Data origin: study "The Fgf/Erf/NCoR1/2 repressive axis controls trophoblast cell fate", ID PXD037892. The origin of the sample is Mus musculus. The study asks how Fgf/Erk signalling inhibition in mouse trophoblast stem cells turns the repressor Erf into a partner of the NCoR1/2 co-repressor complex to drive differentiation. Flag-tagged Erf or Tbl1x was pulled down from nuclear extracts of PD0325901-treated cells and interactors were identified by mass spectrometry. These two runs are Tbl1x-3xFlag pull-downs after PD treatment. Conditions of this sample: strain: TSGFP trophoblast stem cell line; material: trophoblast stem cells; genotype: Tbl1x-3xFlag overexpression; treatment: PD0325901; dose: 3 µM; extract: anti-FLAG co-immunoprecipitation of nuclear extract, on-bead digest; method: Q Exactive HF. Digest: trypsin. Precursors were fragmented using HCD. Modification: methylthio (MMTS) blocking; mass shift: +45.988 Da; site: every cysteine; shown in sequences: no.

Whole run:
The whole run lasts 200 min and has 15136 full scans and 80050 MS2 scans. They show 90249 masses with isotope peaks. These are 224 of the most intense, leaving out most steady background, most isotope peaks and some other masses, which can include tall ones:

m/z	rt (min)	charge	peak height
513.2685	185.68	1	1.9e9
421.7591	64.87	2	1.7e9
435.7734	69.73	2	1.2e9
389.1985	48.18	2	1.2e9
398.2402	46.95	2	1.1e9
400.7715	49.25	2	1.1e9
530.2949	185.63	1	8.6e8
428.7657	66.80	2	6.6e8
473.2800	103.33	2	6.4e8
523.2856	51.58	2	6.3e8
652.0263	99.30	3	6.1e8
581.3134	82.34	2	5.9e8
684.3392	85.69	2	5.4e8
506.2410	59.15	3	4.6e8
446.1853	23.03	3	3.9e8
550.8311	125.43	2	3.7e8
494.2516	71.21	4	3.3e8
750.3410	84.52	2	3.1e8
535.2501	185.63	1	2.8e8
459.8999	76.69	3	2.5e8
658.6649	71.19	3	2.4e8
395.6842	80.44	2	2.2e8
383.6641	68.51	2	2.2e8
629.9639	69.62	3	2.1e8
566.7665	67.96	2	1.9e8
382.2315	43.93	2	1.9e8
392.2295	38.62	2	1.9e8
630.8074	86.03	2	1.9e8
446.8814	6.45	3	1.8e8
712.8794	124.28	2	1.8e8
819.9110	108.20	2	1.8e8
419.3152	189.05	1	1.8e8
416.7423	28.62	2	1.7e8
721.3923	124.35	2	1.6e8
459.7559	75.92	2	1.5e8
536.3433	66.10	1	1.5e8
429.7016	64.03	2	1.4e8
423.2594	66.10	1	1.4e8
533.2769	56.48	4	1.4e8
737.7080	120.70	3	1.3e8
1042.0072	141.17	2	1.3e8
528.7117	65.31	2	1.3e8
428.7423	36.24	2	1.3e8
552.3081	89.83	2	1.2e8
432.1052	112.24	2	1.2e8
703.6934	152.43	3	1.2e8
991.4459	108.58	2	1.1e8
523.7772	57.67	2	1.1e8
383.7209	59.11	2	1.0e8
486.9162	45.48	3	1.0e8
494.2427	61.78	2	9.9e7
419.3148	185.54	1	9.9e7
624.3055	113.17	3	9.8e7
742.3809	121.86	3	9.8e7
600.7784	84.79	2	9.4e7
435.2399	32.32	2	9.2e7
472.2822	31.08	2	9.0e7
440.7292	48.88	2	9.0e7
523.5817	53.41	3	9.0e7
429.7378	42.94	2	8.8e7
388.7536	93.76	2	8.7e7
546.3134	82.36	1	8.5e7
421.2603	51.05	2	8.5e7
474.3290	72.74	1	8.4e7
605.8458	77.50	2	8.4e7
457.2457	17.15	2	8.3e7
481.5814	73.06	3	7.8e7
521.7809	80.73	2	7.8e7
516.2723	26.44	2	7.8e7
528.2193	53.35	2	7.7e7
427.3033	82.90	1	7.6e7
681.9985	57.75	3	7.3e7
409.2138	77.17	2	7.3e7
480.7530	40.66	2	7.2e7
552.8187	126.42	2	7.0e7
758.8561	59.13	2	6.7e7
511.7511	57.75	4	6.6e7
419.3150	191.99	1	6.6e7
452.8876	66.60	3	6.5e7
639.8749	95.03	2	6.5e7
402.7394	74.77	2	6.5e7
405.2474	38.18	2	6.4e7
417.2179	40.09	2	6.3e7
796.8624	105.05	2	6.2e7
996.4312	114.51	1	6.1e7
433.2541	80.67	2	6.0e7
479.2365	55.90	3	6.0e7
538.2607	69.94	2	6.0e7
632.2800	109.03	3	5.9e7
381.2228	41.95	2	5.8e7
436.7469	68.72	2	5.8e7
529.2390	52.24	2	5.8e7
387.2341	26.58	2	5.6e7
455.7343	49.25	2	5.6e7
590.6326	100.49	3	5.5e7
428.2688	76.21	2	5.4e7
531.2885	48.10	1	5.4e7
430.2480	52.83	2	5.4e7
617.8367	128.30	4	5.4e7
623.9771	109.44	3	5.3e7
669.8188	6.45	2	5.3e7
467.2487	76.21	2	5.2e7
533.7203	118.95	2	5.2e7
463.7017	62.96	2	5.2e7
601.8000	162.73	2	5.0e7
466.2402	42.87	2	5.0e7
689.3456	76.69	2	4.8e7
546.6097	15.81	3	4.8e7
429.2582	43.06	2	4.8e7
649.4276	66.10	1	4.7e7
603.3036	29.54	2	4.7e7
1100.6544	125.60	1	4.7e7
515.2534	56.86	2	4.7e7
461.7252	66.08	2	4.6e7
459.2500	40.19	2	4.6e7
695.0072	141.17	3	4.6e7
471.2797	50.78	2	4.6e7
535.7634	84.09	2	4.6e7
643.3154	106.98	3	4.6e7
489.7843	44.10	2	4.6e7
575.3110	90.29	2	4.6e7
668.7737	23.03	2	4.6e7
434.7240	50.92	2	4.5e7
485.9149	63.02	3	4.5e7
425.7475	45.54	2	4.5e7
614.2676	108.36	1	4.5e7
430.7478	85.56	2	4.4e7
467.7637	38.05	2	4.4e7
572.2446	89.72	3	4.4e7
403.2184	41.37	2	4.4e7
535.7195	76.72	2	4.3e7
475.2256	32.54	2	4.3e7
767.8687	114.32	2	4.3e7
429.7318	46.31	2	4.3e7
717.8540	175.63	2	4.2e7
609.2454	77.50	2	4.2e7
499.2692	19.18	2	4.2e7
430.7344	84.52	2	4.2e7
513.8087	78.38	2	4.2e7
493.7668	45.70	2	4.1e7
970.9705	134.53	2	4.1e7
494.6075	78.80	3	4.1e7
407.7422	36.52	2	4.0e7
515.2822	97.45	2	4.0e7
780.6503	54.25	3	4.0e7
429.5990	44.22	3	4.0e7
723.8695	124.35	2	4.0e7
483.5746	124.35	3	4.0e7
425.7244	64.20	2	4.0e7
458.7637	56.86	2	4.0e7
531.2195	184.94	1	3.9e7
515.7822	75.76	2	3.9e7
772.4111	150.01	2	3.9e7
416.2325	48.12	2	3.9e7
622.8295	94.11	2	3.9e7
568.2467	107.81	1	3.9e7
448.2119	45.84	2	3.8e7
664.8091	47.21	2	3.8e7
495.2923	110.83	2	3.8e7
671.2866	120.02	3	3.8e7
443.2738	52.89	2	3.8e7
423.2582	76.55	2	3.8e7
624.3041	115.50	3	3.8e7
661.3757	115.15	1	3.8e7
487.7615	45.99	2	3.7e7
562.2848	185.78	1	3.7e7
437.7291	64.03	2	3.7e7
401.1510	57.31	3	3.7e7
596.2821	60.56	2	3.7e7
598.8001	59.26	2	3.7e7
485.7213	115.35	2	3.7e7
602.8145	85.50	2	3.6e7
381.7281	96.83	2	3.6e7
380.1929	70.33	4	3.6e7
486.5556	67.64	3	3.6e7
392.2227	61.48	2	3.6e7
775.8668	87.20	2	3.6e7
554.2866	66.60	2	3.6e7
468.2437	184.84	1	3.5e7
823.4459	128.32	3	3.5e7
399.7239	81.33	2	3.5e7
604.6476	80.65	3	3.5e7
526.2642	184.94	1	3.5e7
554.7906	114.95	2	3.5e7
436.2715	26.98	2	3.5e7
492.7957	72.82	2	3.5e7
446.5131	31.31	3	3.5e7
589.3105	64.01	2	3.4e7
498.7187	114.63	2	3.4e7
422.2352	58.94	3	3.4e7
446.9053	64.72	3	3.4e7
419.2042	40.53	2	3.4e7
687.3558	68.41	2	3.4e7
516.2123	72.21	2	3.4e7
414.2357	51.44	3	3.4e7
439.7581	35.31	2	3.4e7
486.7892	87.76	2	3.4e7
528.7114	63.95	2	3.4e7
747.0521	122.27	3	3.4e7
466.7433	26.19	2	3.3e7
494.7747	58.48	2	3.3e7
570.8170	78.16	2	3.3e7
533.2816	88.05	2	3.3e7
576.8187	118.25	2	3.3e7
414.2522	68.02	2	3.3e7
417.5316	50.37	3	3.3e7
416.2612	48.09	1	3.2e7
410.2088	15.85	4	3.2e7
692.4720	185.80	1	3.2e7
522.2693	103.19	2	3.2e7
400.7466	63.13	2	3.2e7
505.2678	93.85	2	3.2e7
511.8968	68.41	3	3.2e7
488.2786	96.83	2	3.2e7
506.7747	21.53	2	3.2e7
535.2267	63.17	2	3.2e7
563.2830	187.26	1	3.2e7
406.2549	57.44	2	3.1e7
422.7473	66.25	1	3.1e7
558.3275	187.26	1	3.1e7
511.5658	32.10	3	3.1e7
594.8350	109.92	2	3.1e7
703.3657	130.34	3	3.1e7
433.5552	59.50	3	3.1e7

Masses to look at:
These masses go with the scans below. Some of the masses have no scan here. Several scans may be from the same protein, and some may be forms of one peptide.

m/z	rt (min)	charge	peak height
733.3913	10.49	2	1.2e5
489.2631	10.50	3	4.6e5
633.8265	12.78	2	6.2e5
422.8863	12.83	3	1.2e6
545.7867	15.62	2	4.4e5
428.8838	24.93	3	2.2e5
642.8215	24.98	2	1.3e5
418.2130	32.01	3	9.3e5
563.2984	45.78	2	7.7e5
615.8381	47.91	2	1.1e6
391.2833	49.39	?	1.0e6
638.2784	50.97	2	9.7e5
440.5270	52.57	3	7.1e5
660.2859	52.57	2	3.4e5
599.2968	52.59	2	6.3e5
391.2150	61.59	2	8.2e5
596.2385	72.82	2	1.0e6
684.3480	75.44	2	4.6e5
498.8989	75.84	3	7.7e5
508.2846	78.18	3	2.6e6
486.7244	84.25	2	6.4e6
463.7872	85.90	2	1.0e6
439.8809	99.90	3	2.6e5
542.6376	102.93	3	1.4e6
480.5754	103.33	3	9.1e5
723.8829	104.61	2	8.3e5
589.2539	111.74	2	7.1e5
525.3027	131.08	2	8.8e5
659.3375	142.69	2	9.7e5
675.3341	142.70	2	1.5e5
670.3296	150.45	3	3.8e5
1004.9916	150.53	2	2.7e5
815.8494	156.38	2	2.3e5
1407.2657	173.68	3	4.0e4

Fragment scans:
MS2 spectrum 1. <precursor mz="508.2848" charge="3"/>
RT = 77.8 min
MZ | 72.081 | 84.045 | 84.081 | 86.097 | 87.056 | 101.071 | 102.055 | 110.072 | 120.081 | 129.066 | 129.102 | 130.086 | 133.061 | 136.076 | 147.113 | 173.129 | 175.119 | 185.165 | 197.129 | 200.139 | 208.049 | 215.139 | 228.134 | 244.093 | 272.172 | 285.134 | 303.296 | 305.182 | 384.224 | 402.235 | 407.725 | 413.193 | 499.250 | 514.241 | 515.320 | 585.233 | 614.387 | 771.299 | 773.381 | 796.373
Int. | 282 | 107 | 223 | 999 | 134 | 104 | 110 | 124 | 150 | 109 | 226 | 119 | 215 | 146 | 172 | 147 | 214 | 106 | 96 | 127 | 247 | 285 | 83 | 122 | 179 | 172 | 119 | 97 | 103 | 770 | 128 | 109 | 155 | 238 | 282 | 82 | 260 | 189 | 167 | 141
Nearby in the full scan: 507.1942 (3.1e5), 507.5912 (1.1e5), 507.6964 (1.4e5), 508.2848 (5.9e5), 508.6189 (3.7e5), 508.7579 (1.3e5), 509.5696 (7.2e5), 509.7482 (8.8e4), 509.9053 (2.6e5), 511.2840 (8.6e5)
Interpreted peaks:
imm. V	72.081
imm. Q-NH3	84.045
imm. K-NH3	84.081
imm. L/I	86.097
imm. N	87.056
imm. Q	101.071
imm. H	110.072
imm. F	120.081
y1-H2O	129.102
y1-NH3	130.086
y1	147.113
y2-H2O	200.139
internal-NI	228.134
b2	285.134
y3	305.182
y4-H2O	384.224
y4	402.235
b3	413.193
b4	514.241
y5	515.320
y6	614.387
b7	796.373
Possible peptides: {"FHQTPANIVIPSAK": "very strong, 99%"}
Protein: a variant or close relative of Origin recognition complex subunit 1 (Orc1, Q9Z1N2)

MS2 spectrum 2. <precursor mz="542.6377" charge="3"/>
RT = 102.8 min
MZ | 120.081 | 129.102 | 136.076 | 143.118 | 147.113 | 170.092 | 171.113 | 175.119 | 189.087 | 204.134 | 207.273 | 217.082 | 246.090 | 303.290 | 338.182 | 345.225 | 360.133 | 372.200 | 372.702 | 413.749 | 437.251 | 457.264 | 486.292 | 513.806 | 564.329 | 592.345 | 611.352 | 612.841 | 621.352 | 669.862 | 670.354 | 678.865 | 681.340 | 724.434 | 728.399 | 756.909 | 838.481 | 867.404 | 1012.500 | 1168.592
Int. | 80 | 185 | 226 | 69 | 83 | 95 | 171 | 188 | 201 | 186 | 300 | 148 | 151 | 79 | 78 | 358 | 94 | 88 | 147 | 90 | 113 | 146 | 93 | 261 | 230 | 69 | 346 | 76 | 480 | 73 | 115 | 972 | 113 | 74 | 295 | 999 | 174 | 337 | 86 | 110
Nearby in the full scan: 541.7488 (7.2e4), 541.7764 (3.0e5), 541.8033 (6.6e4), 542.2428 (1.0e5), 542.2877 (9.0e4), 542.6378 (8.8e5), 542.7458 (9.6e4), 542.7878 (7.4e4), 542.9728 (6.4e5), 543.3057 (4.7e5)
Interpreted peaks:
a2	143.118
b2	171.113
y1	175.119
y3	345.225
y7++	413.749
y8++	457.264
y9++	513.806
y10++	564.329
y11-NH3++	612.841
y11++	621.352
y12-NH3++	670.354
y12++	678.865
y13++	728.399
y14++	756.909
Possible peptides: {"LGVDNTLSPIRN[+0.9840]GLR": "strong, 95%"}
Protein: Origin recognition complex subunit 1 (Orc1, Q9Z1N2)

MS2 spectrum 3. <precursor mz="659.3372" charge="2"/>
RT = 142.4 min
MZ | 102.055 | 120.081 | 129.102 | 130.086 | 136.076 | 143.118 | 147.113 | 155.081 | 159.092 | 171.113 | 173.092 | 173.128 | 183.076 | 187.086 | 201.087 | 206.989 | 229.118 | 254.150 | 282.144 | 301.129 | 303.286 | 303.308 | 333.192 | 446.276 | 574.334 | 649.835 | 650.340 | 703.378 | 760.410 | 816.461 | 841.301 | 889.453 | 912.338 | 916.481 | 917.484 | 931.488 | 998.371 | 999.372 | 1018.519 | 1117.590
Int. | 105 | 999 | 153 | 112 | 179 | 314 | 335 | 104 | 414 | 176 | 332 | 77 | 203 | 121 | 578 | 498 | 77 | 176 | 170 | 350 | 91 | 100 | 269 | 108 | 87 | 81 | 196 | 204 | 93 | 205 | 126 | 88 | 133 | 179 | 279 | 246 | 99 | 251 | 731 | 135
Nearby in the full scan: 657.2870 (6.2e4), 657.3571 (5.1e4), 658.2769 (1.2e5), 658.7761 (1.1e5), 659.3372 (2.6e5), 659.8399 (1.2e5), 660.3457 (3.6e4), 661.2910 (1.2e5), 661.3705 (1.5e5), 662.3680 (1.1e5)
Interpreted peaks:
a1	102.055
y1-H2O	129.102
y1-NH3	130.086
internal-AV-CO	143.118
y1	147.113
imm. W	159.092
internal-AV	171.113
a2	173.092
b2-H2O	183.076
b2	201.087
internal-DL	229.118
b3-H2O	282.144
y2	333.192
y3	446.276
y4	574.334
y5	703.378
y6	816.461
y7	931.488
y8	1018.519
y9	1117.590
Possible peptides: {"EAVSDLEQLWK": "very strong, 99%"}
Protein: Signal recognition particle subunit SRP72 (Srp72, F8VQC1)

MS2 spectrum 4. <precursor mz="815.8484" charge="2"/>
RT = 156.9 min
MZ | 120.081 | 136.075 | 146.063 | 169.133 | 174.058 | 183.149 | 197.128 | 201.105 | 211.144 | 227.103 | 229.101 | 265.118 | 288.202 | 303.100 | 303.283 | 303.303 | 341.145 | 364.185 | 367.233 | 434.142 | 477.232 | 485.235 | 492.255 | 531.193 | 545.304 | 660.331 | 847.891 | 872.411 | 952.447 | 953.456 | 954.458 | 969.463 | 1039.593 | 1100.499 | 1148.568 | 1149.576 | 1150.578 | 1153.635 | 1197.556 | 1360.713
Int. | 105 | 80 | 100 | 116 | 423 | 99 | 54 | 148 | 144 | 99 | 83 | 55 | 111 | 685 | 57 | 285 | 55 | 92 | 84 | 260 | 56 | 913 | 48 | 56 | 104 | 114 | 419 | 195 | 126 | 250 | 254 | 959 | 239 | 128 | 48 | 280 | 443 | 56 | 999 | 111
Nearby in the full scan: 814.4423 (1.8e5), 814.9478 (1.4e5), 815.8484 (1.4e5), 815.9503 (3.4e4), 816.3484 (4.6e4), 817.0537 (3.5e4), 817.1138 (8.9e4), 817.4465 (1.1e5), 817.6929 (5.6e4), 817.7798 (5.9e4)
Interpreted peaks:
a1	146.063
b1	174.058
internal-MP-CO	201.105
internal-MP	229.101
y2	288.202
b2	303.100
b3	434.142
y8++	485.235
b4	531.193
y4	545.304
y5	660.331
y7	872.411
y8	969.463
y9	1100.499
y10	1197.556
Possible peptides: {"[+42.0106]-MEMPMPPDDQELR": "very strong, 99%"}
Protein: Calcium homeostasis endoplasmic reticulum protein (Cherp, Q8CGZ0)

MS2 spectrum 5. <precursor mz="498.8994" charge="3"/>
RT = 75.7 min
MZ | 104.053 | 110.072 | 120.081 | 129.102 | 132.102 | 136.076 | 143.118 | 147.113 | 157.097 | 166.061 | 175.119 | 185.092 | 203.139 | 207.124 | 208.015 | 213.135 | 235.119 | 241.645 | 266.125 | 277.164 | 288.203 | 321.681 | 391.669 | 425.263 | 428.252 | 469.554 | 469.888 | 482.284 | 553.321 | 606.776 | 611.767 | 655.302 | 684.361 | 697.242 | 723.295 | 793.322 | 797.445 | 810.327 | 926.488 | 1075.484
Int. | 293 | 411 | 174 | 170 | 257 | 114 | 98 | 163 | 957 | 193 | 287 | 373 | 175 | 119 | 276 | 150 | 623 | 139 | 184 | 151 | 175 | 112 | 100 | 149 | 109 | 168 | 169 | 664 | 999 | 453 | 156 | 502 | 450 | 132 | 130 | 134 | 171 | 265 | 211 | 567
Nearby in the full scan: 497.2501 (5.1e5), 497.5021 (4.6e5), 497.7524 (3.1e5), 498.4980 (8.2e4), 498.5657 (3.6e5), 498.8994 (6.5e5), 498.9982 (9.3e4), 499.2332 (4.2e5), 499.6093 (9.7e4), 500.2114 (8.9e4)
Interpreted peaks:
imm. M	104.053
imm. H	110.072
a2	157.097
y1	175.119
b2	185.092
internal-PH-CO	207.124
y3++	213.135
internal-PH	235.119
y4++	241.645
internal-AGH	266.125
y5++	277.164
y2	288.203
y3	425.263
y12+++	469.554
y12+++ isotope	469.888
y4	482.284
y5	553.321
y10++	606.776
y11++	655.302
y6	684.361
b6	697.242
internal-PPHCEL	723.295
y7	797.445
b7	810.327
y8	926.488
y9	1075.484
Possible peptides: {"SPPHCELMAGHLR as its M+1 isotope": "very strong, 99%"}
Protein: Calcium homeostasis endoplasmic reticulum protein (Cherp, Q8CGZ0)

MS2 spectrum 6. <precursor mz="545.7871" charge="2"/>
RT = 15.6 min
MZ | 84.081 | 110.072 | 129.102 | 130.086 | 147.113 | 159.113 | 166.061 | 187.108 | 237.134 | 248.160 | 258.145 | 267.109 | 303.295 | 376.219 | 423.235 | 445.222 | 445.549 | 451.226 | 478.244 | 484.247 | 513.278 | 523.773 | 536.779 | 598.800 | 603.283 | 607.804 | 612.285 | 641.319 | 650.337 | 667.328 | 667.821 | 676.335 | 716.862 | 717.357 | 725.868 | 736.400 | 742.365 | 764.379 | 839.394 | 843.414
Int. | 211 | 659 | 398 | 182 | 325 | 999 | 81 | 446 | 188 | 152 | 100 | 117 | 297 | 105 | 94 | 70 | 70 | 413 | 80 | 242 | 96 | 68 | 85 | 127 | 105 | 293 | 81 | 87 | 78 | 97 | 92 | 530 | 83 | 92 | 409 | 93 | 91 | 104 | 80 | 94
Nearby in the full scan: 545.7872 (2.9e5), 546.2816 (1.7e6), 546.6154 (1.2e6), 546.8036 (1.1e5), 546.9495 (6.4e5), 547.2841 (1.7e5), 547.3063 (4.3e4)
Interpreted peaks:
imm. K-NH3	84.081
y1-H2O	129.102
y1-NH3	130.086
y1	147.113
y2	248.160
precursor-H2O++	536.779
b6	641.319
b7	742.365
b8	843.414
Possible peptides: {"ARNPAMTTTK": "strong, 90%"}
Protein: Origin recognition complex subunit 1 (Orc1, Q9Z1N2)

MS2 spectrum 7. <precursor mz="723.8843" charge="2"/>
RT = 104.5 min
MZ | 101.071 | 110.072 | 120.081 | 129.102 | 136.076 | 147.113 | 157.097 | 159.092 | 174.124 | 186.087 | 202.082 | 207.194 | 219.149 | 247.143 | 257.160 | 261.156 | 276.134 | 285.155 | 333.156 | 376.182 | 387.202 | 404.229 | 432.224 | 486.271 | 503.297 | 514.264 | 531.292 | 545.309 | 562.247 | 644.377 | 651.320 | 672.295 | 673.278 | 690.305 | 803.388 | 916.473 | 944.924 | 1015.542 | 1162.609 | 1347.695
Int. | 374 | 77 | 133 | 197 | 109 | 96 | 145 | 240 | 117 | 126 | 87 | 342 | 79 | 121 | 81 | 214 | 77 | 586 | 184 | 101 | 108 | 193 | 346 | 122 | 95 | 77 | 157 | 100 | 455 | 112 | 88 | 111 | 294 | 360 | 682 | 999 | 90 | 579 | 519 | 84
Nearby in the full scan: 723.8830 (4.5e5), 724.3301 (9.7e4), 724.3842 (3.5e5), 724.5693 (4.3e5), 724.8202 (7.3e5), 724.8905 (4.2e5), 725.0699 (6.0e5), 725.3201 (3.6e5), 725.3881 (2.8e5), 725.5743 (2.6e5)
Interpreted peaks:
imm. Q	101.071
imm. F	120.081
a2	129.102
y1	147.113
b2	157.097
internal-GQ	186.087
internal-FV-CO	219.149
internal-FV	247.143
a3	257.160
y2	261.156
internal-QF	276.134
b3	285.155
internal-GQF	333.156
y3	376.182
a4	404.229
b4	432.224
a5	503.297
b5-NH3	514.264
b5	531.292
y5	562.247
b6	644.377
y6-H2O	672.295
y6-NH3	673.278
y6	690.305
y7	803.388
y8	916.473
y9	1015.542
y10	1162.609
y12	1347.695
Possible peptides: {"VGQFVLIQGEDNK": "very strong, 99%"}
Protein: Origin recognition complex subunit 1 (Orc1, Q9Z1N2)

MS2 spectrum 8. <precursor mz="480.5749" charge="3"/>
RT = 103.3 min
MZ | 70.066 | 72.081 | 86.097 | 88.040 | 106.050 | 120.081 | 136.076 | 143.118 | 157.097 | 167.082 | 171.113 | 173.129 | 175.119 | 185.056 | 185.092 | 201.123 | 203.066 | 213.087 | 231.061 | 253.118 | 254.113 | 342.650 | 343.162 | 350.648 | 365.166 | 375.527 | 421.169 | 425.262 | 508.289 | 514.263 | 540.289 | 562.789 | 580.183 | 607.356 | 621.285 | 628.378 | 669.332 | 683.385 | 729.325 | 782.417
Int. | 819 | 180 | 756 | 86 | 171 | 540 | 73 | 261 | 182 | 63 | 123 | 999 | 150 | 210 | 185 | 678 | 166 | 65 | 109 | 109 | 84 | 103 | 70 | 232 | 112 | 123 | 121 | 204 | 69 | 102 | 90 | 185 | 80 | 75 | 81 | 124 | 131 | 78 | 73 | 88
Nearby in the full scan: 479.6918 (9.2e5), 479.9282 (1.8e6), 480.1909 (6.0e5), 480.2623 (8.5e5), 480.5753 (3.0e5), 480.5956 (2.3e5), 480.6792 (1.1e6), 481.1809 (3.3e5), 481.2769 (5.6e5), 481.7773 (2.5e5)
Interpreted peaks:
imm. P	70.066
imm. V	72.081
imm. L/I	86.097
imm. D	88.040
y1	175.119
y3	421.169
b5	508.289
b6	607.356
y5	621.285
Possible peptides: {"LHVSAVPDSLPCR": "strong, 90%"}
Protein: Origin recognition complex subunit 1 (Orc1, Q9Z1N2)
Probable co-eluting peptide: SLLPSSALEDHLR (3+, m/z 479.93): b2 201.123, y3 425.262, y4 540.289, y5 669.332, y6 782.417

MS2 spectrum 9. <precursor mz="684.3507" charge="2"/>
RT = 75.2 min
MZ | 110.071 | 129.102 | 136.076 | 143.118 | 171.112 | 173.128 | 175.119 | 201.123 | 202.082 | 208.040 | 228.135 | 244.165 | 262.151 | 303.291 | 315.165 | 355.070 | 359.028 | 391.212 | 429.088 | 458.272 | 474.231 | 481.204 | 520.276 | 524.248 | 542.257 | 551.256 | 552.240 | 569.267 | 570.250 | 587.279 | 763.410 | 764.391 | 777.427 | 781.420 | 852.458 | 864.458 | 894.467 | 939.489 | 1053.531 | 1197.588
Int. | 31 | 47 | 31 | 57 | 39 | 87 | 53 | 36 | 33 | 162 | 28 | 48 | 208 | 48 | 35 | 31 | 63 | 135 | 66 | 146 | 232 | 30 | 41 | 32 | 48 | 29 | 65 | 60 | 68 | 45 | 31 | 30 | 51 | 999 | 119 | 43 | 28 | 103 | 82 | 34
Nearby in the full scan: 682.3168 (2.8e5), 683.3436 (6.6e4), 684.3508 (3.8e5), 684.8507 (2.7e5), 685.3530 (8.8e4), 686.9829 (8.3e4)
Interpreted peaks:
a2	143.118
b2	171.112
y1	175.119
internal-SN	202.082
b3	228.135
y2	262.151
b4	315.165
y7++	391.212
y4	474.231
internal-PPIPD	520.276
b7-H2O	569.267
b7-NH3	570.250
b7	587.279
y7-H2O	763.410
y7-NH3	764.391
y7	781.420
y8	852.458
b10	894.467
y9	939.489
y10	1053.531
y12	1197.588
Possible peptides: {"GLGSNSAPPIPDSR": "very strong, 99%"}
Protein: Calcium homeostasis endoplasmic reticulum protein (Cherp, Q8CGZ0)

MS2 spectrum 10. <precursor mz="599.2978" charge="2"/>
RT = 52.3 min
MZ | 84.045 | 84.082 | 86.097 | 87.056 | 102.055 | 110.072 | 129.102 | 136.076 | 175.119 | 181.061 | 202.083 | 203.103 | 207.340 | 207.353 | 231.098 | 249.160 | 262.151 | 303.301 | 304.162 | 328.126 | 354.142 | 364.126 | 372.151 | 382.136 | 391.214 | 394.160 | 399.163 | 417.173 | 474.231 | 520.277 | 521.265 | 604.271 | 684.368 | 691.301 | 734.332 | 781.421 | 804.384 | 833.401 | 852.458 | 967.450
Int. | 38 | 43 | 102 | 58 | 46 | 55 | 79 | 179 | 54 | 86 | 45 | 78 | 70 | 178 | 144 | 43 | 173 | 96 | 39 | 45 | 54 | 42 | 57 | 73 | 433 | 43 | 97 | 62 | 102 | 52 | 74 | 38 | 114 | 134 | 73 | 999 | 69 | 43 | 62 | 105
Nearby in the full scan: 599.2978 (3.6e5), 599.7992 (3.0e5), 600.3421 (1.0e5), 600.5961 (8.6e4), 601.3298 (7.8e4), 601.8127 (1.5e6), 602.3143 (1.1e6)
Against scan 9, the neutral mass is about 170.11 Da lighter. Recurring here: scan 9's y1, y2, y4, y7, y7++ and y8. Shifted by that mass: that scan's b7 to 417.173 (b5 here).
Interpreted peaks:
imm. L/I	86.097
imm. N	87.056
y1	175.119
internal-SN	202.083
y2	262.151
b4-H2O	328.126
y7++	391.214
b5-H2O	399.163
b5	417.173
y4	474.231
internal-PPIPD	520.277
y6	684.368
y7	781.421
b9-NH3	804.384
y8	852.458
Possible peptides: {"GSNSAPPIPDSR": "very strong, 99%"}
Protein: Calcium homeostasis endoplasmic reticulum protein (Cherp, Q8CGZ0)

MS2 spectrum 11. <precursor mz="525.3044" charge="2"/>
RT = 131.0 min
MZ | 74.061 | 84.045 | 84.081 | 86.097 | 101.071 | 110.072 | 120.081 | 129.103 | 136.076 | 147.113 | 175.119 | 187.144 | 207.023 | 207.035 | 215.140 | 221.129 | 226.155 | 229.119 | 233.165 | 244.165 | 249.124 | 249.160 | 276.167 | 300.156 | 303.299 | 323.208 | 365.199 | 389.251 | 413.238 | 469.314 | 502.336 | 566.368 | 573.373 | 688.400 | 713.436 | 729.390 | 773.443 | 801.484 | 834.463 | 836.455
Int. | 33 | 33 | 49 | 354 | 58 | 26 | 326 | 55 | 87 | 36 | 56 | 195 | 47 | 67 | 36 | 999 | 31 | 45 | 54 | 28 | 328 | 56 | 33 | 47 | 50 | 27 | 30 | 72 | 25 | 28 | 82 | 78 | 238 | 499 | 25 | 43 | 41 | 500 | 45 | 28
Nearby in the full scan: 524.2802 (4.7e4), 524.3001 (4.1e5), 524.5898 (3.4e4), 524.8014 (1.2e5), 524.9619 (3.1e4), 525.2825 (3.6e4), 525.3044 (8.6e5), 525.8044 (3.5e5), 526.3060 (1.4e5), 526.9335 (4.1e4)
Interpreted peaks:
a1	74.061
imm. L/I	86.097
imm. F	120.081
y1	175.119
internal-IT-CO	187.144
internal-IT	215.140
a2	221.129
internal-ID	229.119
b2	249.124
y2	276.167
internal-IDA	300.156
y3	389.251
internal-IDAI	413.238
y4	502.336
y5	573.373
y6	688.400
y7	801.484
Possible peptides: {"TFIDAIITR": "very strong, 99%"}
Protein: Nuclear receptor co-repressor 2 (Ncor2, F6SK53)

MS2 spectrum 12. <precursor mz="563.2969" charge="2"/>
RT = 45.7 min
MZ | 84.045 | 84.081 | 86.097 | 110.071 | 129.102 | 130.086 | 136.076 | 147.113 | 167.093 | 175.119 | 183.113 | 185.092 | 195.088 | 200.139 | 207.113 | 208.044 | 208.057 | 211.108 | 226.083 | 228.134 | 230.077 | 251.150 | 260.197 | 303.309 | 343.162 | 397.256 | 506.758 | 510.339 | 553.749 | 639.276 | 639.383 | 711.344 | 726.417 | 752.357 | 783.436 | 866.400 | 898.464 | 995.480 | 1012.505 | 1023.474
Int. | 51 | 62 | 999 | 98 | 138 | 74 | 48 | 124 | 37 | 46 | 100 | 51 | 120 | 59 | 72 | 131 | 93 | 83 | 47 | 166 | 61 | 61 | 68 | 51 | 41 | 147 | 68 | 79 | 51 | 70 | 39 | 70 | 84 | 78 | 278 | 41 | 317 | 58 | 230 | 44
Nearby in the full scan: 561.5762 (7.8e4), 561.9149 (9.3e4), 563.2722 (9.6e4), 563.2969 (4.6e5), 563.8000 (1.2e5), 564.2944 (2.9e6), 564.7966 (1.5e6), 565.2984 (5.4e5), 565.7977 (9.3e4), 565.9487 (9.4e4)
Interpreted peaks:
imm. E-H2O	84.045
imm. K-NH3	84.081
imm. L/I	86.097
imm. H	110.071
y1-H2O	129.102
y1-NH3	130.086
y1	147.113
a2	200.139
b2-NH3	211.108
b2	228.134
internal-ND	230.077
internal-IH	251.150
y2	260.197
b3	343.162
y3	397.256
y9++	506.758
y4	510.339
y5	639.383
y6	726.417
y7	783.436
b8	866.400
y8	898.464
y9-NH3	995.480
y9	1012.505
Possible peptides: {"INDGSEIHIK": "very strong, 99%"}
Protein: Origin recognition complex subunit 1 (Orc1, Q9Z1N2)

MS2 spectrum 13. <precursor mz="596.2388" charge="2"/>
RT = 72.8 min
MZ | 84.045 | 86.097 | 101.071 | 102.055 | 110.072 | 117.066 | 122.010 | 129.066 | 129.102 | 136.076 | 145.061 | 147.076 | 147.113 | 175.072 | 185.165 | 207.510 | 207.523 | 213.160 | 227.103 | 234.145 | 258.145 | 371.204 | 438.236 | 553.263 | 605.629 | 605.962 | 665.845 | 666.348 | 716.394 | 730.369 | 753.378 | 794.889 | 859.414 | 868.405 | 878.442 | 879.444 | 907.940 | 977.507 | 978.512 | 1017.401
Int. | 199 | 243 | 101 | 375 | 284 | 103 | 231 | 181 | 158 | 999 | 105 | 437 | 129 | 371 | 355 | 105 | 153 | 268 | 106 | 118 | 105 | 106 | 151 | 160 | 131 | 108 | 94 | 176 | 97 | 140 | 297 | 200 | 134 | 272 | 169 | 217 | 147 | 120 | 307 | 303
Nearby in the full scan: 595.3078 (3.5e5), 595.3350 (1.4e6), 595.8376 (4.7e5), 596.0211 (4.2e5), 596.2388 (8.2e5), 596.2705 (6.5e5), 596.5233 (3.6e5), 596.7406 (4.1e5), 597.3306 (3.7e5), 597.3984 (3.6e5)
Interpreted peaks:
imm. Q-NH3	84.045
imm. L/I	86.097
imm. Q	101.071
y1-H2O	129.102
imm. Y	136.076
a2	147.076
y1	147.113
b2	175.072
y2-NH3	258.145
y3	438.236
y4	553.263
y5	666.348
y6	753.378
y7	868.405
y8	1017.401
Possible peptides: {"SSCDSLDYQK": "very strong, 99%"}
Protein: Origin recognition complex subunit 1 (Orc1, Q9Z1N2)

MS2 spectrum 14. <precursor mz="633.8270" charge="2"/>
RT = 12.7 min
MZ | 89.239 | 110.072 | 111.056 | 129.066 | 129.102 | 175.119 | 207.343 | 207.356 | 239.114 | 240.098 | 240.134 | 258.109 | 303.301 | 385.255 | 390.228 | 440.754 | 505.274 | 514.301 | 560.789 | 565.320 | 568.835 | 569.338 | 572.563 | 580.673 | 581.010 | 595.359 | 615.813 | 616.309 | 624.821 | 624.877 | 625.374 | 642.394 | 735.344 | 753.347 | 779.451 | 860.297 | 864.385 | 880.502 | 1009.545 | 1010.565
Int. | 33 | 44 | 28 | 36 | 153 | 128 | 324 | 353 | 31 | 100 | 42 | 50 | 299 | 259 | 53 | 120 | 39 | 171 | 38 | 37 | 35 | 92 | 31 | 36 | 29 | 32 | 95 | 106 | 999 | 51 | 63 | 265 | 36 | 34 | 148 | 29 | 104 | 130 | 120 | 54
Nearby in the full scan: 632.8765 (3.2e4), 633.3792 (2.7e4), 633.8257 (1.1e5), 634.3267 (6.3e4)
Interpreted peaks:
imm. H	110.072
y1	175.119
internal-TH	239.114
b2-H2O	240.098
b2	258.109
y3	385.255
y6++	390.228
y7++	440.754
y8++	505.274
y4	514.301
y9-NH3++	560.789
precursor-H2O++	624.821
y5-NH3	625.374
y5	642.394
b6-H2O	735.344
b6	753.347
y6	779.451
b7-H2O	864.385
y7	880.502
y8	1009.545
Possible peptides: {"EQETHKEPIR": "very strong, 99%"}
Protein: Origin recognition complex subunit 1 (Orc1, Q9Z1N2)

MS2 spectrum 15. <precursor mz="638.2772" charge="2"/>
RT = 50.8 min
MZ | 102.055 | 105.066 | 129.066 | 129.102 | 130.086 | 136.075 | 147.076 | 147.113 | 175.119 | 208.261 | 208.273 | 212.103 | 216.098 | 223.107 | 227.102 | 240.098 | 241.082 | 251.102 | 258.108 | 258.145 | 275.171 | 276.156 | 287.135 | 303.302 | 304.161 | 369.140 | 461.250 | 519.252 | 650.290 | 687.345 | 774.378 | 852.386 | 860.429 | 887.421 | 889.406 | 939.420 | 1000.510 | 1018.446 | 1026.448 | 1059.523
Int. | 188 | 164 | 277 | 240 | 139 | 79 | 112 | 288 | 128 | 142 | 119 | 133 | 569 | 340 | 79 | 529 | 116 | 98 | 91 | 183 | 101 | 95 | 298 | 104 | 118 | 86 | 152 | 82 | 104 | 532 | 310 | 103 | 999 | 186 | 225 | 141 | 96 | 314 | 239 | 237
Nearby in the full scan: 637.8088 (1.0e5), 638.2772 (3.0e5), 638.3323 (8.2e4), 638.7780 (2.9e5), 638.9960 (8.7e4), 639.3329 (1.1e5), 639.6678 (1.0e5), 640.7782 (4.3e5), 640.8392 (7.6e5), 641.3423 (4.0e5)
Interpreted peaks:
a1	102.055
y1-H2O	129.102
y1-NH3	130.086
y1	147.113
b2-H2O	240.098
b2-NH3	241.082
b2	258.108
y2-NH3	258.145
y2	275.171
b3-H2O	369.140
y3	461.250
y5	687.345
y6	774.378
y7	889.406
y8	1018.446
Possible peptides: {"EQEDSPEWQK": "very strong, 99%"}
Protein: Origin recognition complex subunit 1 (Orc1, Q9Z1N2)

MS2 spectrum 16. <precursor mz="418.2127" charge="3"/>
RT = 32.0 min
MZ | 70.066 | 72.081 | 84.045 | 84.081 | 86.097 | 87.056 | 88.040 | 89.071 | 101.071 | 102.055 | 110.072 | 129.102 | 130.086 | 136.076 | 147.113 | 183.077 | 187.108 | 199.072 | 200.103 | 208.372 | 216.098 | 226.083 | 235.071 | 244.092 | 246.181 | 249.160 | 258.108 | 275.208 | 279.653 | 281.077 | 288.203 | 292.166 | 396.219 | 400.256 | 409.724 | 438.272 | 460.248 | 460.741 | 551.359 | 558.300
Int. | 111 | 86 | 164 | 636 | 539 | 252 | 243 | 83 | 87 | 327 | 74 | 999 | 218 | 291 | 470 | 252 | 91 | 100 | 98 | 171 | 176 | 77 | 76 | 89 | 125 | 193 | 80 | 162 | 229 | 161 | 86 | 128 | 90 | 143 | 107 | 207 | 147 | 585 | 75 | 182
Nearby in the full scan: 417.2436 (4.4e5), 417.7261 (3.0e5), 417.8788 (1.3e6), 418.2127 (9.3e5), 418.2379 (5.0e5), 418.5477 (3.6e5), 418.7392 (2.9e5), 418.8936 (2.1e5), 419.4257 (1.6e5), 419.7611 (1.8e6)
Interpreted peaks:
imm. E-H2O	84.045
imm. K-NH3	84.081
imm. L/I	86.097
a1	87.056
imm. Q	101.071
imm. E	102.055
y1-H2O	129.102
y1-NH3	130.086
imm. Y	136.076
y1	147.113
internal-AQ	200.103
a2	216.098
b2-H2O	226.083
b2	244.092
internal-QE	258.108
y2	275.208
internal-YK	292.166
y6-H2O++	396.219
y3	438.272
y7-H2O++	460.248
y7-NH3++	460.741
y4	551.359
Possible peptides: {"NEAQEEIYKK as its M+1 isotope": "strong, 90%"}
Protein: Nucleolar GTP-binding protein 2 (Gnl2, Q99LH1)

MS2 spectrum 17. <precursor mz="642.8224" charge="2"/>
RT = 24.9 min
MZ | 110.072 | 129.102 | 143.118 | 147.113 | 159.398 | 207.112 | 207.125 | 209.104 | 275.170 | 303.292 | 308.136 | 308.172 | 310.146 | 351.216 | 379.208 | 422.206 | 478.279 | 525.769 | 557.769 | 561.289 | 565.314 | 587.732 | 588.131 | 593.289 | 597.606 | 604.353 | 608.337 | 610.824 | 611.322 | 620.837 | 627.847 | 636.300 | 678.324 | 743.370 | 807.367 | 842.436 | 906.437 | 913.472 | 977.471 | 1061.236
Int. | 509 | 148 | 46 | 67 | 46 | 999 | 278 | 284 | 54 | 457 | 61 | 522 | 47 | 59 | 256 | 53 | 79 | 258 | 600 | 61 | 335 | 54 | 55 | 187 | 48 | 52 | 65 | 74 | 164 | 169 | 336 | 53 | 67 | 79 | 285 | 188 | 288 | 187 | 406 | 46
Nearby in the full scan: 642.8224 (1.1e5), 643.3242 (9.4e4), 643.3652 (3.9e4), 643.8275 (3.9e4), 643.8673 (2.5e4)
Interpreted peaks:
imm. H	110.072
y1-H2O	129.102
a2	143.118
y1	147.113
internal-AH	209.104
y2	275.170
b3	308.172
a4	351.216
b4	379.208
y3	422.206
b5	478.279
y9-CH4SO++	525.769
y9++	557.769
y10-CH4SO++	561.289
y10++	593.289
precursor-CH4SO++	610.824
y5	678.324
y6-CH4SO	743.370
y6	807.367
y7-CH4SO	842.436
y7	906.437
y8-CH4SO	913.472
y8	977.471
Possible peptides: {"VAHAVEQQM[+15.9949]QK": "very strong, 99%"}
Protein: Calcium homeostasis endoplasmic reticulum protein (Cherp, Q8CGZ0)

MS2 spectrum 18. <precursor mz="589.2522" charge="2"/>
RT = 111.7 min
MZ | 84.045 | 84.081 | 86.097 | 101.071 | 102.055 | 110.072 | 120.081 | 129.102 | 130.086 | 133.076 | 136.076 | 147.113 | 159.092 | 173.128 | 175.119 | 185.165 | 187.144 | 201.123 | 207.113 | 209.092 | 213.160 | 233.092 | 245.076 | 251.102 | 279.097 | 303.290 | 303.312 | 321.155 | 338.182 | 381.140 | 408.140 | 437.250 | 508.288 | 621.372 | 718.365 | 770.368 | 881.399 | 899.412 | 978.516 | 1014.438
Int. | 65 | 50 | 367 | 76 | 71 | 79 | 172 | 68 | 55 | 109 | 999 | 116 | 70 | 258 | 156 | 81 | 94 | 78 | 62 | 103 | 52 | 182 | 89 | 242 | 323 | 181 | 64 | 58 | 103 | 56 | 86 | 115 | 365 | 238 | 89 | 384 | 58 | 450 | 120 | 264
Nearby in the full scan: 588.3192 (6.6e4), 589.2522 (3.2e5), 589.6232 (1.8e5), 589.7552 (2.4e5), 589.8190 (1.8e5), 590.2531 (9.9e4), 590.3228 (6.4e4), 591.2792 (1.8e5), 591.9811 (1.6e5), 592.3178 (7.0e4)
Interpreted peaks:
imm. E-H2O	84.045
imm. L/I	86.097
imm. E	102.055
imm. Y	136.076
y1	175.119
internal-DE	245.076
a2	251.102
b2	279.097
y2-NH3	321.155
y2	338.182
b3	408.140
y3	437.250
y4	508.288
y5	621.372
y6	770.368
y7-H2O	881.399
y7	899.412
y8	1014.438
Possible peptides: {"YDECLAVYR": "very strong, 99%"}
Protein: Signal recognition particle subunit SRP72 (Srp72, F8VQC1)

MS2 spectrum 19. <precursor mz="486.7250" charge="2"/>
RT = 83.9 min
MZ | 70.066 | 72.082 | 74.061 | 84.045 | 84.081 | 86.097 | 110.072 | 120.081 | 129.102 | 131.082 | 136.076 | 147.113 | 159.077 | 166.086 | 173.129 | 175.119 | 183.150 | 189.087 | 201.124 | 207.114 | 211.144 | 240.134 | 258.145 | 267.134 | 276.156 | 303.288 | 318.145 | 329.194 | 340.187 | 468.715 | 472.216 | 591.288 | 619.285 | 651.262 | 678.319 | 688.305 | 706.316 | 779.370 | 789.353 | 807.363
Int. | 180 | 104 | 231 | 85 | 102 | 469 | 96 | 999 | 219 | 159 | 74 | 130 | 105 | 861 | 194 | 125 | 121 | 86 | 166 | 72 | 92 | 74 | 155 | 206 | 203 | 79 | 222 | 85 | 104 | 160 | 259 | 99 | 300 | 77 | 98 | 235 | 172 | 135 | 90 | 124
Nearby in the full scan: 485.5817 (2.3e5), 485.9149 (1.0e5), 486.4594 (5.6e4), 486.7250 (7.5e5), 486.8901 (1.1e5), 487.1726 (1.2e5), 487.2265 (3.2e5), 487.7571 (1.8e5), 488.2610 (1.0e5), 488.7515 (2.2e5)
Interpreted peaks:
imm. T	74.061
imm. E-H2O	84.045
imm. F	120.081
y1	166.086
internal-ST	189.087
y2	267.134
b4	472.216
a5	591.288
b5	619.285
a6	678.319
b6-H2O	688.305
b6	706.316
a7	779.370
b7-H2O	789.353
b7	807.363
Possible peptides: {"ARDEFSTF": "very strong, 98%"}
Protein: Calcium homeostasis endoplasmic reticulum protein (Cherp, Q8CGZ0)

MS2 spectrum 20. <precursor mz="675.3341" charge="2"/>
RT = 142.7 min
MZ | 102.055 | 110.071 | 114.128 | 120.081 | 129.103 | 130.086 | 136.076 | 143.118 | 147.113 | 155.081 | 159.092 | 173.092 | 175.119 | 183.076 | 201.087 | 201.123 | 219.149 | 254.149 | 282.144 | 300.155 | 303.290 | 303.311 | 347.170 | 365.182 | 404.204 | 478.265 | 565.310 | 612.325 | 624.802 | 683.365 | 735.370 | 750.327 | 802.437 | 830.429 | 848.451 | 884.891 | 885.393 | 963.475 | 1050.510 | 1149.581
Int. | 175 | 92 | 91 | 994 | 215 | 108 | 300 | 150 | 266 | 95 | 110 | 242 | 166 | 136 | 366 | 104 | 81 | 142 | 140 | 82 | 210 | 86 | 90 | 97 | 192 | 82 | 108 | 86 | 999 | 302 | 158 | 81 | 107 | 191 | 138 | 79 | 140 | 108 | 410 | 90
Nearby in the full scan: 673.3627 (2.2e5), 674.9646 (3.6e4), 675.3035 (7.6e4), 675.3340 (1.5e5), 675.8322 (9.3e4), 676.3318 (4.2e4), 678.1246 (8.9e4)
Relative to scan 3, this peptide measures about 31.99 Da heavier. Recurring here: that scan's b2 and y1. Moved by the same mass: that scan's y2 to 365.182, y3 to 478.265, y5 to 735.370, y6 to 848.451, y7 to 963.475.
Interpreted peaks:
a1	102.055
y1-H2O	129.103
y1-NH3	130.086
y1	147.113
imm. W	159.092
a2	173.092
b2-H2O	183.076
b2	201.087
b3-H2O	282.144
b3	300.155
y2-H2O	347.170
y2	365.182
y3	478.265
y5	735.370
y6	848.451
y7	963.475
y8	1050.510
y9	1149.581
Possible peptides: {"EAVSDLEQLW[+31.9898]K": "strong, 90%"}
Protein: Signal recognition particle subunit SRP72 (Srp72, F8VQC1)

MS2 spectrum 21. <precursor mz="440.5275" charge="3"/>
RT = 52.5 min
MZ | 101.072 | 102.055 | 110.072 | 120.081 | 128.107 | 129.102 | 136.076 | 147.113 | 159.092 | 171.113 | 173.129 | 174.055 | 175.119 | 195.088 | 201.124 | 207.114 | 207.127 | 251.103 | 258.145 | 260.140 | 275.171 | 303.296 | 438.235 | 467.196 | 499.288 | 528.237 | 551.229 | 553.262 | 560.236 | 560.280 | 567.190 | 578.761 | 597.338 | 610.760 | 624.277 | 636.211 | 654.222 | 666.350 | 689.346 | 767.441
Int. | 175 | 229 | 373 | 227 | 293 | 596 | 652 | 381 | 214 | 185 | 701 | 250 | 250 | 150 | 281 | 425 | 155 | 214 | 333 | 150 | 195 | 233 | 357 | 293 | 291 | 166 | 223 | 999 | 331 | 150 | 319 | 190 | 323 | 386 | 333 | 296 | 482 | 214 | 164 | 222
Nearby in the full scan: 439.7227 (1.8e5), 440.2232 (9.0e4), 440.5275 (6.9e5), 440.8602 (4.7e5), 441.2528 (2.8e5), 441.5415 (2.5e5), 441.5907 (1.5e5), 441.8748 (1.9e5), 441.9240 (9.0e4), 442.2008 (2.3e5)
Relative to scan 13, this peptide measures about 128.10 Da heavier. Shared peaks include that scan's y1, y3, y4 and y5.
Interpreted peaks:
imm. Q	101.072
y1-H2O	129.102
imm. Y	136.076
y1	147.113
y2-NH3	258.145
y2	275.171
y3	438.235
y4	553.262
b5	567.190
b6-H2O	636.211
b6	654.222
y5	666.350
Possible peptides: {"KSSCDSLDYQK": "strong, 90%"}
Protein: Origin recognition complex subunit 1 (Orc1, Q9Z1N2)

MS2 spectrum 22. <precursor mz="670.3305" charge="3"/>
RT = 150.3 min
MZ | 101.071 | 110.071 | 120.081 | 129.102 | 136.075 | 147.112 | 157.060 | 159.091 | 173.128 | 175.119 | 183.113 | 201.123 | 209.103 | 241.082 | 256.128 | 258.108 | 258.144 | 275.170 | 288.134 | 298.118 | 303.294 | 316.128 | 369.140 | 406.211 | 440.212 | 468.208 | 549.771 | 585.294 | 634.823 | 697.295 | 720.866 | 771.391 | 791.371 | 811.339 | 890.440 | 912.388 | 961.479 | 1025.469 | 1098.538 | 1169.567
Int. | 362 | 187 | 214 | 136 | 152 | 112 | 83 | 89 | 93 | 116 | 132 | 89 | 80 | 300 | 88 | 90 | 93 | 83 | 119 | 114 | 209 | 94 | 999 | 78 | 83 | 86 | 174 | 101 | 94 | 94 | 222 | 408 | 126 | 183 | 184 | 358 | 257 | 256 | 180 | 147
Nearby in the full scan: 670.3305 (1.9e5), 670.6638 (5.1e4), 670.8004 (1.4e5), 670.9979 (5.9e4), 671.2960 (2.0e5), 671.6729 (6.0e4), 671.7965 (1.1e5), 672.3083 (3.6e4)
Interpreted peaks:
imm. Q	101.071
imm. H	110.071
y1-H2O	129.102
y1	147.112
internal-VT-CO	173.128
internal-VT-H2O	183.113
internal-VT	201.123
internal-AH	209.103
b2	241.082
internal-EQ	258.108
y2-NH3	258.144
y2	275.170
b3	369.140
y3	406.211
a4	440.212
b4	468.208
y9++	549.771
y10++	585.294
y11++	634.823
y13++	720.866
y14++	771.391
y6	791.371
y7	890.440
y8	961.479
y9	1098.538
y10	1169.567
Possible peptides: {"[-17.0265]-QEQVTTAVAHAVEQQMQK": "very strong, 99%"}
Protein: Calcium homeostasis endoplasmic reticulum protein (Cherp, Q8CGZ0)

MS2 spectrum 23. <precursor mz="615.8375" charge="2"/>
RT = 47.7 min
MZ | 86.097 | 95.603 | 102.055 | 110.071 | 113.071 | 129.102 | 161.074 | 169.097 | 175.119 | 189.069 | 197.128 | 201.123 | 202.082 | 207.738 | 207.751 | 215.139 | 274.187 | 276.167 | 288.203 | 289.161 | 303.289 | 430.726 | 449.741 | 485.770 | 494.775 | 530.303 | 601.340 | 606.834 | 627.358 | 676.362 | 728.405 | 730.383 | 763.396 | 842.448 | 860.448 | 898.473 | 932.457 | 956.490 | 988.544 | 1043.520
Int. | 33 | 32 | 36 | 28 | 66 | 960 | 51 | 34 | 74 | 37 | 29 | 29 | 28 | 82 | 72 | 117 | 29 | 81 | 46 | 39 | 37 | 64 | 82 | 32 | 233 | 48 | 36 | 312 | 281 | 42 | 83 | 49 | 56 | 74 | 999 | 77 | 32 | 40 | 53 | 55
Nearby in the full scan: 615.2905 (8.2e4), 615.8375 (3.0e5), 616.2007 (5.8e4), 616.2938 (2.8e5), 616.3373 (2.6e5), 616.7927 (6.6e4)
Interpreted peaks:
imm. L/I	86.097
a1	102.055
y1	175.119
a2	215.139
y2	276.167
y8++	430.726
y9-H2O++	485.770
y9++	494.775
precursor-H2O++	606.834
y6	676.362
y7	763.396
y8	860.448
y9	988.544
Possible peptides: {"EIKPSSALETR": "very strong, 99%"}
Protein: Origin recognition complex subunit 1 (Orc1, Q9Z1N2)
Probable co-eluting peptide: GMSNNTPQLNR (2+, m/z 616.30): b2 189.069, y2 289.161, y4 530.303, y5 627.358, y6 728.405, y7 842.448, y8 956.490, y9 1043.520

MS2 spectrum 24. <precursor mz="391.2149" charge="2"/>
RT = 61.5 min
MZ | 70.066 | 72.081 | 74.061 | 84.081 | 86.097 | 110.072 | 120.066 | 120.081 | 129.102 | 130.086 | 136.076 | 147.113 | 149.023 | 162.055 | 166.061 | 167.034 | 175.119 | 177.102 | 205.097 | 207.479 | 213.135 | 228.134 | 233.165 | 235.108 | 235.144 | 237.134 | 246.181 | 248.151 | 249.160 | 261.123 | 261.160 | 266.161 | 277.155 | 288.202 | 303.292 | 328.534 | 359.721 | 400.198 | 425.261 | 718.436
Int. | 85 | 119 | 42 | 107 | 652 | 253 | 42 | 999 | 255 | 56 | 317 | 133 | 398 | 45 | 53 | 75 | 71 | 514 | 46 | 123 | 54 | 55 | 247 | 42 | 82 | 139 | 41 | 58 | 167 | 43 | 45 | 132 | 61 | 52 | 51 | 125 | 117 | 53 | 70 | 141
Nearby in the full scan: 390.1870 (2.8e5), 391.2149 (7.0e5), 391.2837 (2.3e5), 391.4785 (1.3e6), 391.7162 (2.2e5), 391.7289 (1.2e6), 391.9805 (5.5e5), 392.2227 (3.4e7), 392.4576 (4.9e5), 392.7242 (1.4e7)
Interpreted peaks:
imm. T	74.061
imm. K-NH3	84.081
y1-H2O	129.102
y1-NH3	130.086
imm. Y	136.076
y1	147.113
y2	261.160
Possible peptides: {"KAGYTNK": "very weak, 30%", "something else": "moderate, 70%"}
Protein: N-acetylgalactosamine-6-sulfatase (Galns, Q571E4), if the peptide is right

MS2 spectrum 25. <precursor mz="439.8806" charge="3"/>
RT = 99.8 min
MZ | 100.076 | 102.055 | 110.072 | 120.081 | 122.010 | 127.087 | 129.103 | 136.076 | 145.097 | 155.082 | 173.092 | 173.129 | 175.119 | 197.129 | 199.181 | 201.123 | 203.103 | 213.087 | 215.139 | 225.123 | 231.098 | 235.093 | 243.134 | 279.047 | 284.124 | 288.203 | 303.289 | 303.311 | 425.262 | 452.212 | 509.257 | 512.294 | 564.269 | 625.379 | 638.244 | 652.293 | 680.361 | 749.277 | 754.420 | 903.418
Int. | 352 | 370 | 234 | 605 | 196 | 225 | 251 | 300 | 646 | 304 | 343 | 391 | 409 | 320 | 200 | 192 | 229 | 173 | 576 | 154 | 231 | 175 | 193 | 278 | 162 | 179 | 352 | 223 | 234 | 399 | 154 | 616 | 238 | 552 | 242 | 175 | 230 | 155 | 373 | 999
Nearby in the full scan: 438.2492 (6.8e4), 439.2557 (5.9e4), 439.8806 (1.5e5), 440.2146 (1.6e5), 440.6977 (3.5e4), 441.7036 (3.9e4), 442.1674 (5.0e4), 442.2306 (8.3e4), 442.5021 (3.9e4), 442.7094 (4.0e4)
Interpreted peaks:
imm. E	102.055
imm. H	110.072
a2	145.097
b2-H2O	155.082
b2	173.092
internal-LS-CO	173.129
y1	175.119
internal-LS	201.123
internal-TE-CO	203.103
internal-TE-H2O	213.087
internal-EI-CO	215.139
internal-EI-H2O	225.123
internal-TE	231.098
internal-EI	243.134
internal-CE	279.047
b3-H2O	284.124
y2	288.203
y3	425.262
y7++	452.212
y4	512.294
y9-H2O++	564.269
y5	625.379
y6	754.420
y7	903.418
Possible peptides: {"ATEICELSHLR": "very strong, 99%"}
Protein: Origin recognition complex subunit 1 (Orc1, Q9Z1N2)

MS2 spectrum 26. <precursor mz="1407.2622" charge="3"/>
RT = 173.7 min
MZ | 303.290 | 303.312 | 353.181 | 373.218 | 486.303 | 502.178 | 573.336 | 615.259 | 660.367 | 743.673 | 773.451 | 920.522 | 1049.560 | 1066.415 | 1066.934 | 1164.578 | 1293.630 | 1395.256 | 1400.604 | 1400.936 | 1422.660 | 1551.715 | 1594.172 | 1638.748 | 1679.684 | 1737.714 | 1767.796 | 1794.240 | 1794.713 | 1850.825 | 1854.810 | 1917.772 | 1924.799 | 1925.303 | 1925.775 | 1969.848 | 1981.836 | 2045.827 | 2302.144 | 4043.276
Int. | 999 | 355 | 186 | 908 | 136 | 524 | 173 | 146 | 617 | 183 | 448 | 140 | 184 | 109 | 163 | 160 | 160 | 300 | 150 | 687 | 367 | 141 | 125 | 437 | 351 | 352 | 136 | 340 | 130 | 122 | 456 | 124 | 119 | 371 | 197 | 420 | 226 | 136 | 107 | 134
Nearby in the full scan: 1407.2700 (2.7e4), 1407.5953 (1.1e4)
Interpreted peaks:
b3-NH3	353.181
y3	373.218
y4	486.303
b4-NH3	502.178
y5	573.336
b5-NH3	615.259
y6	660.367
y7	773.451
y8	920.522
y9	1049.560
b18-H2O++	1066.934
y10	1164.578
y11	1293.630
b12-H2O	1400.604
precursor-H2O+++	1400.936
y12	1422.660
y13	1551.715
y27++	1594.172
y14	1638.748
y30++	1737.714
y15	1767.796
y31++	1794.240
y16	1854.810
b16-NH3	1917.772
y33++	1925.303
y17	1969.848
y34++	1981.836
y35++	2045.827
Possible peptides: {"QQLCLLDGDDRDQ[+0.9840]EEEESVDSESEEEDEFISSLPTR as its M+1 isotope": "strong, 90%"}
Protein: Origin recognition complex subunit 1 (Orc1, Q9Z1N2)

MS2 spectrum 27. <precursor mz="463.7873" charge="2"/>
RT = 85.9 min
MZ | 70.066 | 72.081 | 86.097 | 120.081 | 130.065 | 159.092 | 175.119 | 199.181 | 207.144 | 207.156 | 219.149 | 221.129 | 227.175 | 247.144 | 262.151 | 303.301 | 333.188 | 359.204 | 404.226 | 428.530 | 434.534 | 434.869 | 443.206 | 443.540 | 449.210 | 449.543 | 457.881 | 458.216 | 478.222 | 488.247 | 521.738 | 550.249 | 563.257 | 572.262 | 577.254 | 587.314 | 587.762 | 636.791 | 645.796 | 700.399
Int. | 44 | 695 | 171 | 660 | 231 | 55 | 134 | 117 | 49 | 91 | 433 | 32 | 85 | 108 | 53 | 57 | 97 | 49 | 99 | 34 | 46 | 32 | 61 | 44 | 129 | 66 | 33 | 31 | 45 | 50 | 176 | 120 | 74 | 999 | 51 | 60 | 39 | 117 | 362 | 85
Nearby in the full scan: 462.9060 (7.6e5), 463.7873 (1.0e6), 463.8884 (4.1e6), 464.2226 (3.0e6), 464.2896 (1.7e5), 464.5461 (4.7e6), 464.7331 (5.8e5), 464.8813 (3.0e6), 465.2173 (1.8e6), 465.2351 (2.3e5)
Interpreted peaks:
imm. P	70.066
imm. V	72.081
imm. L/I	86.097
y1	175.119
a2	199.181
b2	227.175
y2	262.151
y3	359.204
y4	488.247
y5	587.314
y6	700.399
Possible peptides: {"LLLVEPSR": "very strong, 99%"}
Protein: Origin recognition complex subunit 1 (Orc1, Q9Z1N2)

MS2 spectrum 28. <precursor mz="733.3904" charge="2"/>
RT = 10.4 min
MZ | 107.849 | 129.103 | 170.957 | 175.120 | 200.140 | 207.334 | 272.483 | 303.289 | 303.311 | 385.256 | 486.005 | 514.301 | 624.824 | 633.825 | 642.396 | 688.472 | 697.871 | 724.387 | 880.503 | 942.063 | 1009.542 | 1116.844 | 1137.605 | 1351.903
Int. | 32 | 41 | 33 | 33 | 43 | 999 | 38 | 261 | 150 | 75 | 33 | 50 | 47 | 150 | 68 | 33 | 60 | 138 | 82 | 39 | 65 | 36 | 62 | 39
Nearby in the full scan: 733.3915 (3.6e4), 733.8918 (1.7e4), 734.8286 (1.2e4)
Compared with scan 14, the neutral mass is about 199.13 Da heavier. Recurring here: scan 14's y1, y3, y4, y5, y7 and y8.
Interpreted peaks:
y1	175.120
b2	200.140
y3	385.256
y4	514.301
y10-H2O++	624.824
y10++	633.825
y5	642.396
y11++	697.871
precursor-H2O++	724.387
y7	880.503
y8	1009.542
y9	1137.605
Possible peptides: {"AKEQETHKEPIR": "very strong, 99%"}
Protein: Origin recognition complex subunit 1 (Orc1, Q9Z1N2)

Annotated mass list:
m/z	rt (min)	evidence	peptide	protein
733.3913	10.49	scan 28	AKEQETHKEPIR	Orc1
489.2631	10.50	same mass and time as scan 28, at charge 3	AKEQETHKEPIR	Orc1
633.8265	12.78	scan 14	EQETHKEPIR	Orc1
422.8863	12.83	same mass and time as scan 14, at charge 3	EQETHKEPIR	Orc1
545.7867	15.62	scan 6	ARNPAMTTTK	Orc1
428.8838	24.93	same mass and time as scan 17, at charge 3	VAHAVEQQM[+15.9949]QK	Cherp
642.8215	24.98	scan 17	VAHAVEQQM[+15.9949]QK	Cherp
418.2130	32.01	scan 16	NEAQEEIYKK as its M+1 isotope	Gnl2
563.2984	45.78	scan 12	INDGSEIHIK	Orc1
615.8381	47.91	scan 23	EIKPSSALETR	Orc1
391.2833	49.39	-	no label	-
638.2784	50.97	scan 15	EQEDSPEWQK	Orc1
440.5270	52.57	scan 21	KSSCDSLDYQK	Orc1
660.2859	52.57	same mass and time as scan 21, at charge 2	KSSCDSLDYQK	Orc1
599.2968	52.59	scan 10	GSNSAPPIPDSR	Cherp
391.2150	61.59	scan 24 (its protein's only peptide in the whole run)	KAGYTNK (only a guess)	Galns, if the peptide is right (rests on one peptide)
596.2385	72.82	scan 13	SSCDSLDYQK	Orc1
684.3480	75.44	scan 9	GLGSNSAPPIPDSR	Cherp
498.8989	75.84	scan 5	SPPHCELMAGHLR as its M+1 isotope	Cherp
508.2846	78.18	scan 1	FHQTPANIVIPSAK	a variant or close relative of Orc1
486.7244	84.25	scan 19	ARDEFSTF	Cherp
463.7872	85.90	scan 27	LLLVEPSR	Orc1
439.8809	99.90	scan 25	ATEICELSHLR	Orc1
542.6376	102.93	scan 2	LGVDNTLSPIRN[+0.9840]GLR	Orc1
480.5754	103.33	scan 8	LHVSAVPDSLPCR	Orc1
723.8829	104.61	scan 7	VGQFVLIQGEDNK	Orc1
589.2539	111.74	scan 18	YDECLAVYR	Srp72
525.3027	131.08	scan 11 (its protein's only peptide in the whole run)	TFIDAIITR	Ncor2 (rests on one peptide)
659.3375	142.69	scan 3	EAVSDLEQLWK	Srp72
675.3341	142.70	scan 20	EAVSDLEQLW[+31.9898]K	Srp72
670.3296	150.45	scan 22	[-17.0265]-QEQVTTAVAHAVEQQMQK	Cherp
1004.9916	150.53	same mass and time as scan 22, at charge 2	[-17.0265]-QEQVTTAVAHAVEQQMQK	Cherp
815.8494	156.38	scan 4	[+42.0106]-MEMPMPPDDQELR	Cherp
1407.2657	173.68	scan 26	QQLCLLDGDDRDQ[+0.9840]EEEESVDSESEEEDEFISSLPTR as its M+1 isotope	Orc1

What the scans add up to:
- Scans 1, 2, 6, 7, 8, 12, 13, 14, 15, 21, 23, 25, 26, 27 and 28: 15 peptides of Origin recognition complex subunit 1 (Orc1, Q9Z1N2) or of its close relatives.
- Scans 3, 18 and 20: 2 peptides of Signal recognition particle subunit SRP72 (Srp72, F8VQC1). These scans cover residues 125-133 and 465-475 of its 671 residues.
- Scans 4, 5, 9, 10, 17, 19 and 22: 7 peptides of Calcium homeostasis endoplasmic reticulum protein (Cherp, Q8CGZ0). These scans cover residues 1-13, 128-145, 186-198, 834-847 and 920-927 of its 936 residues.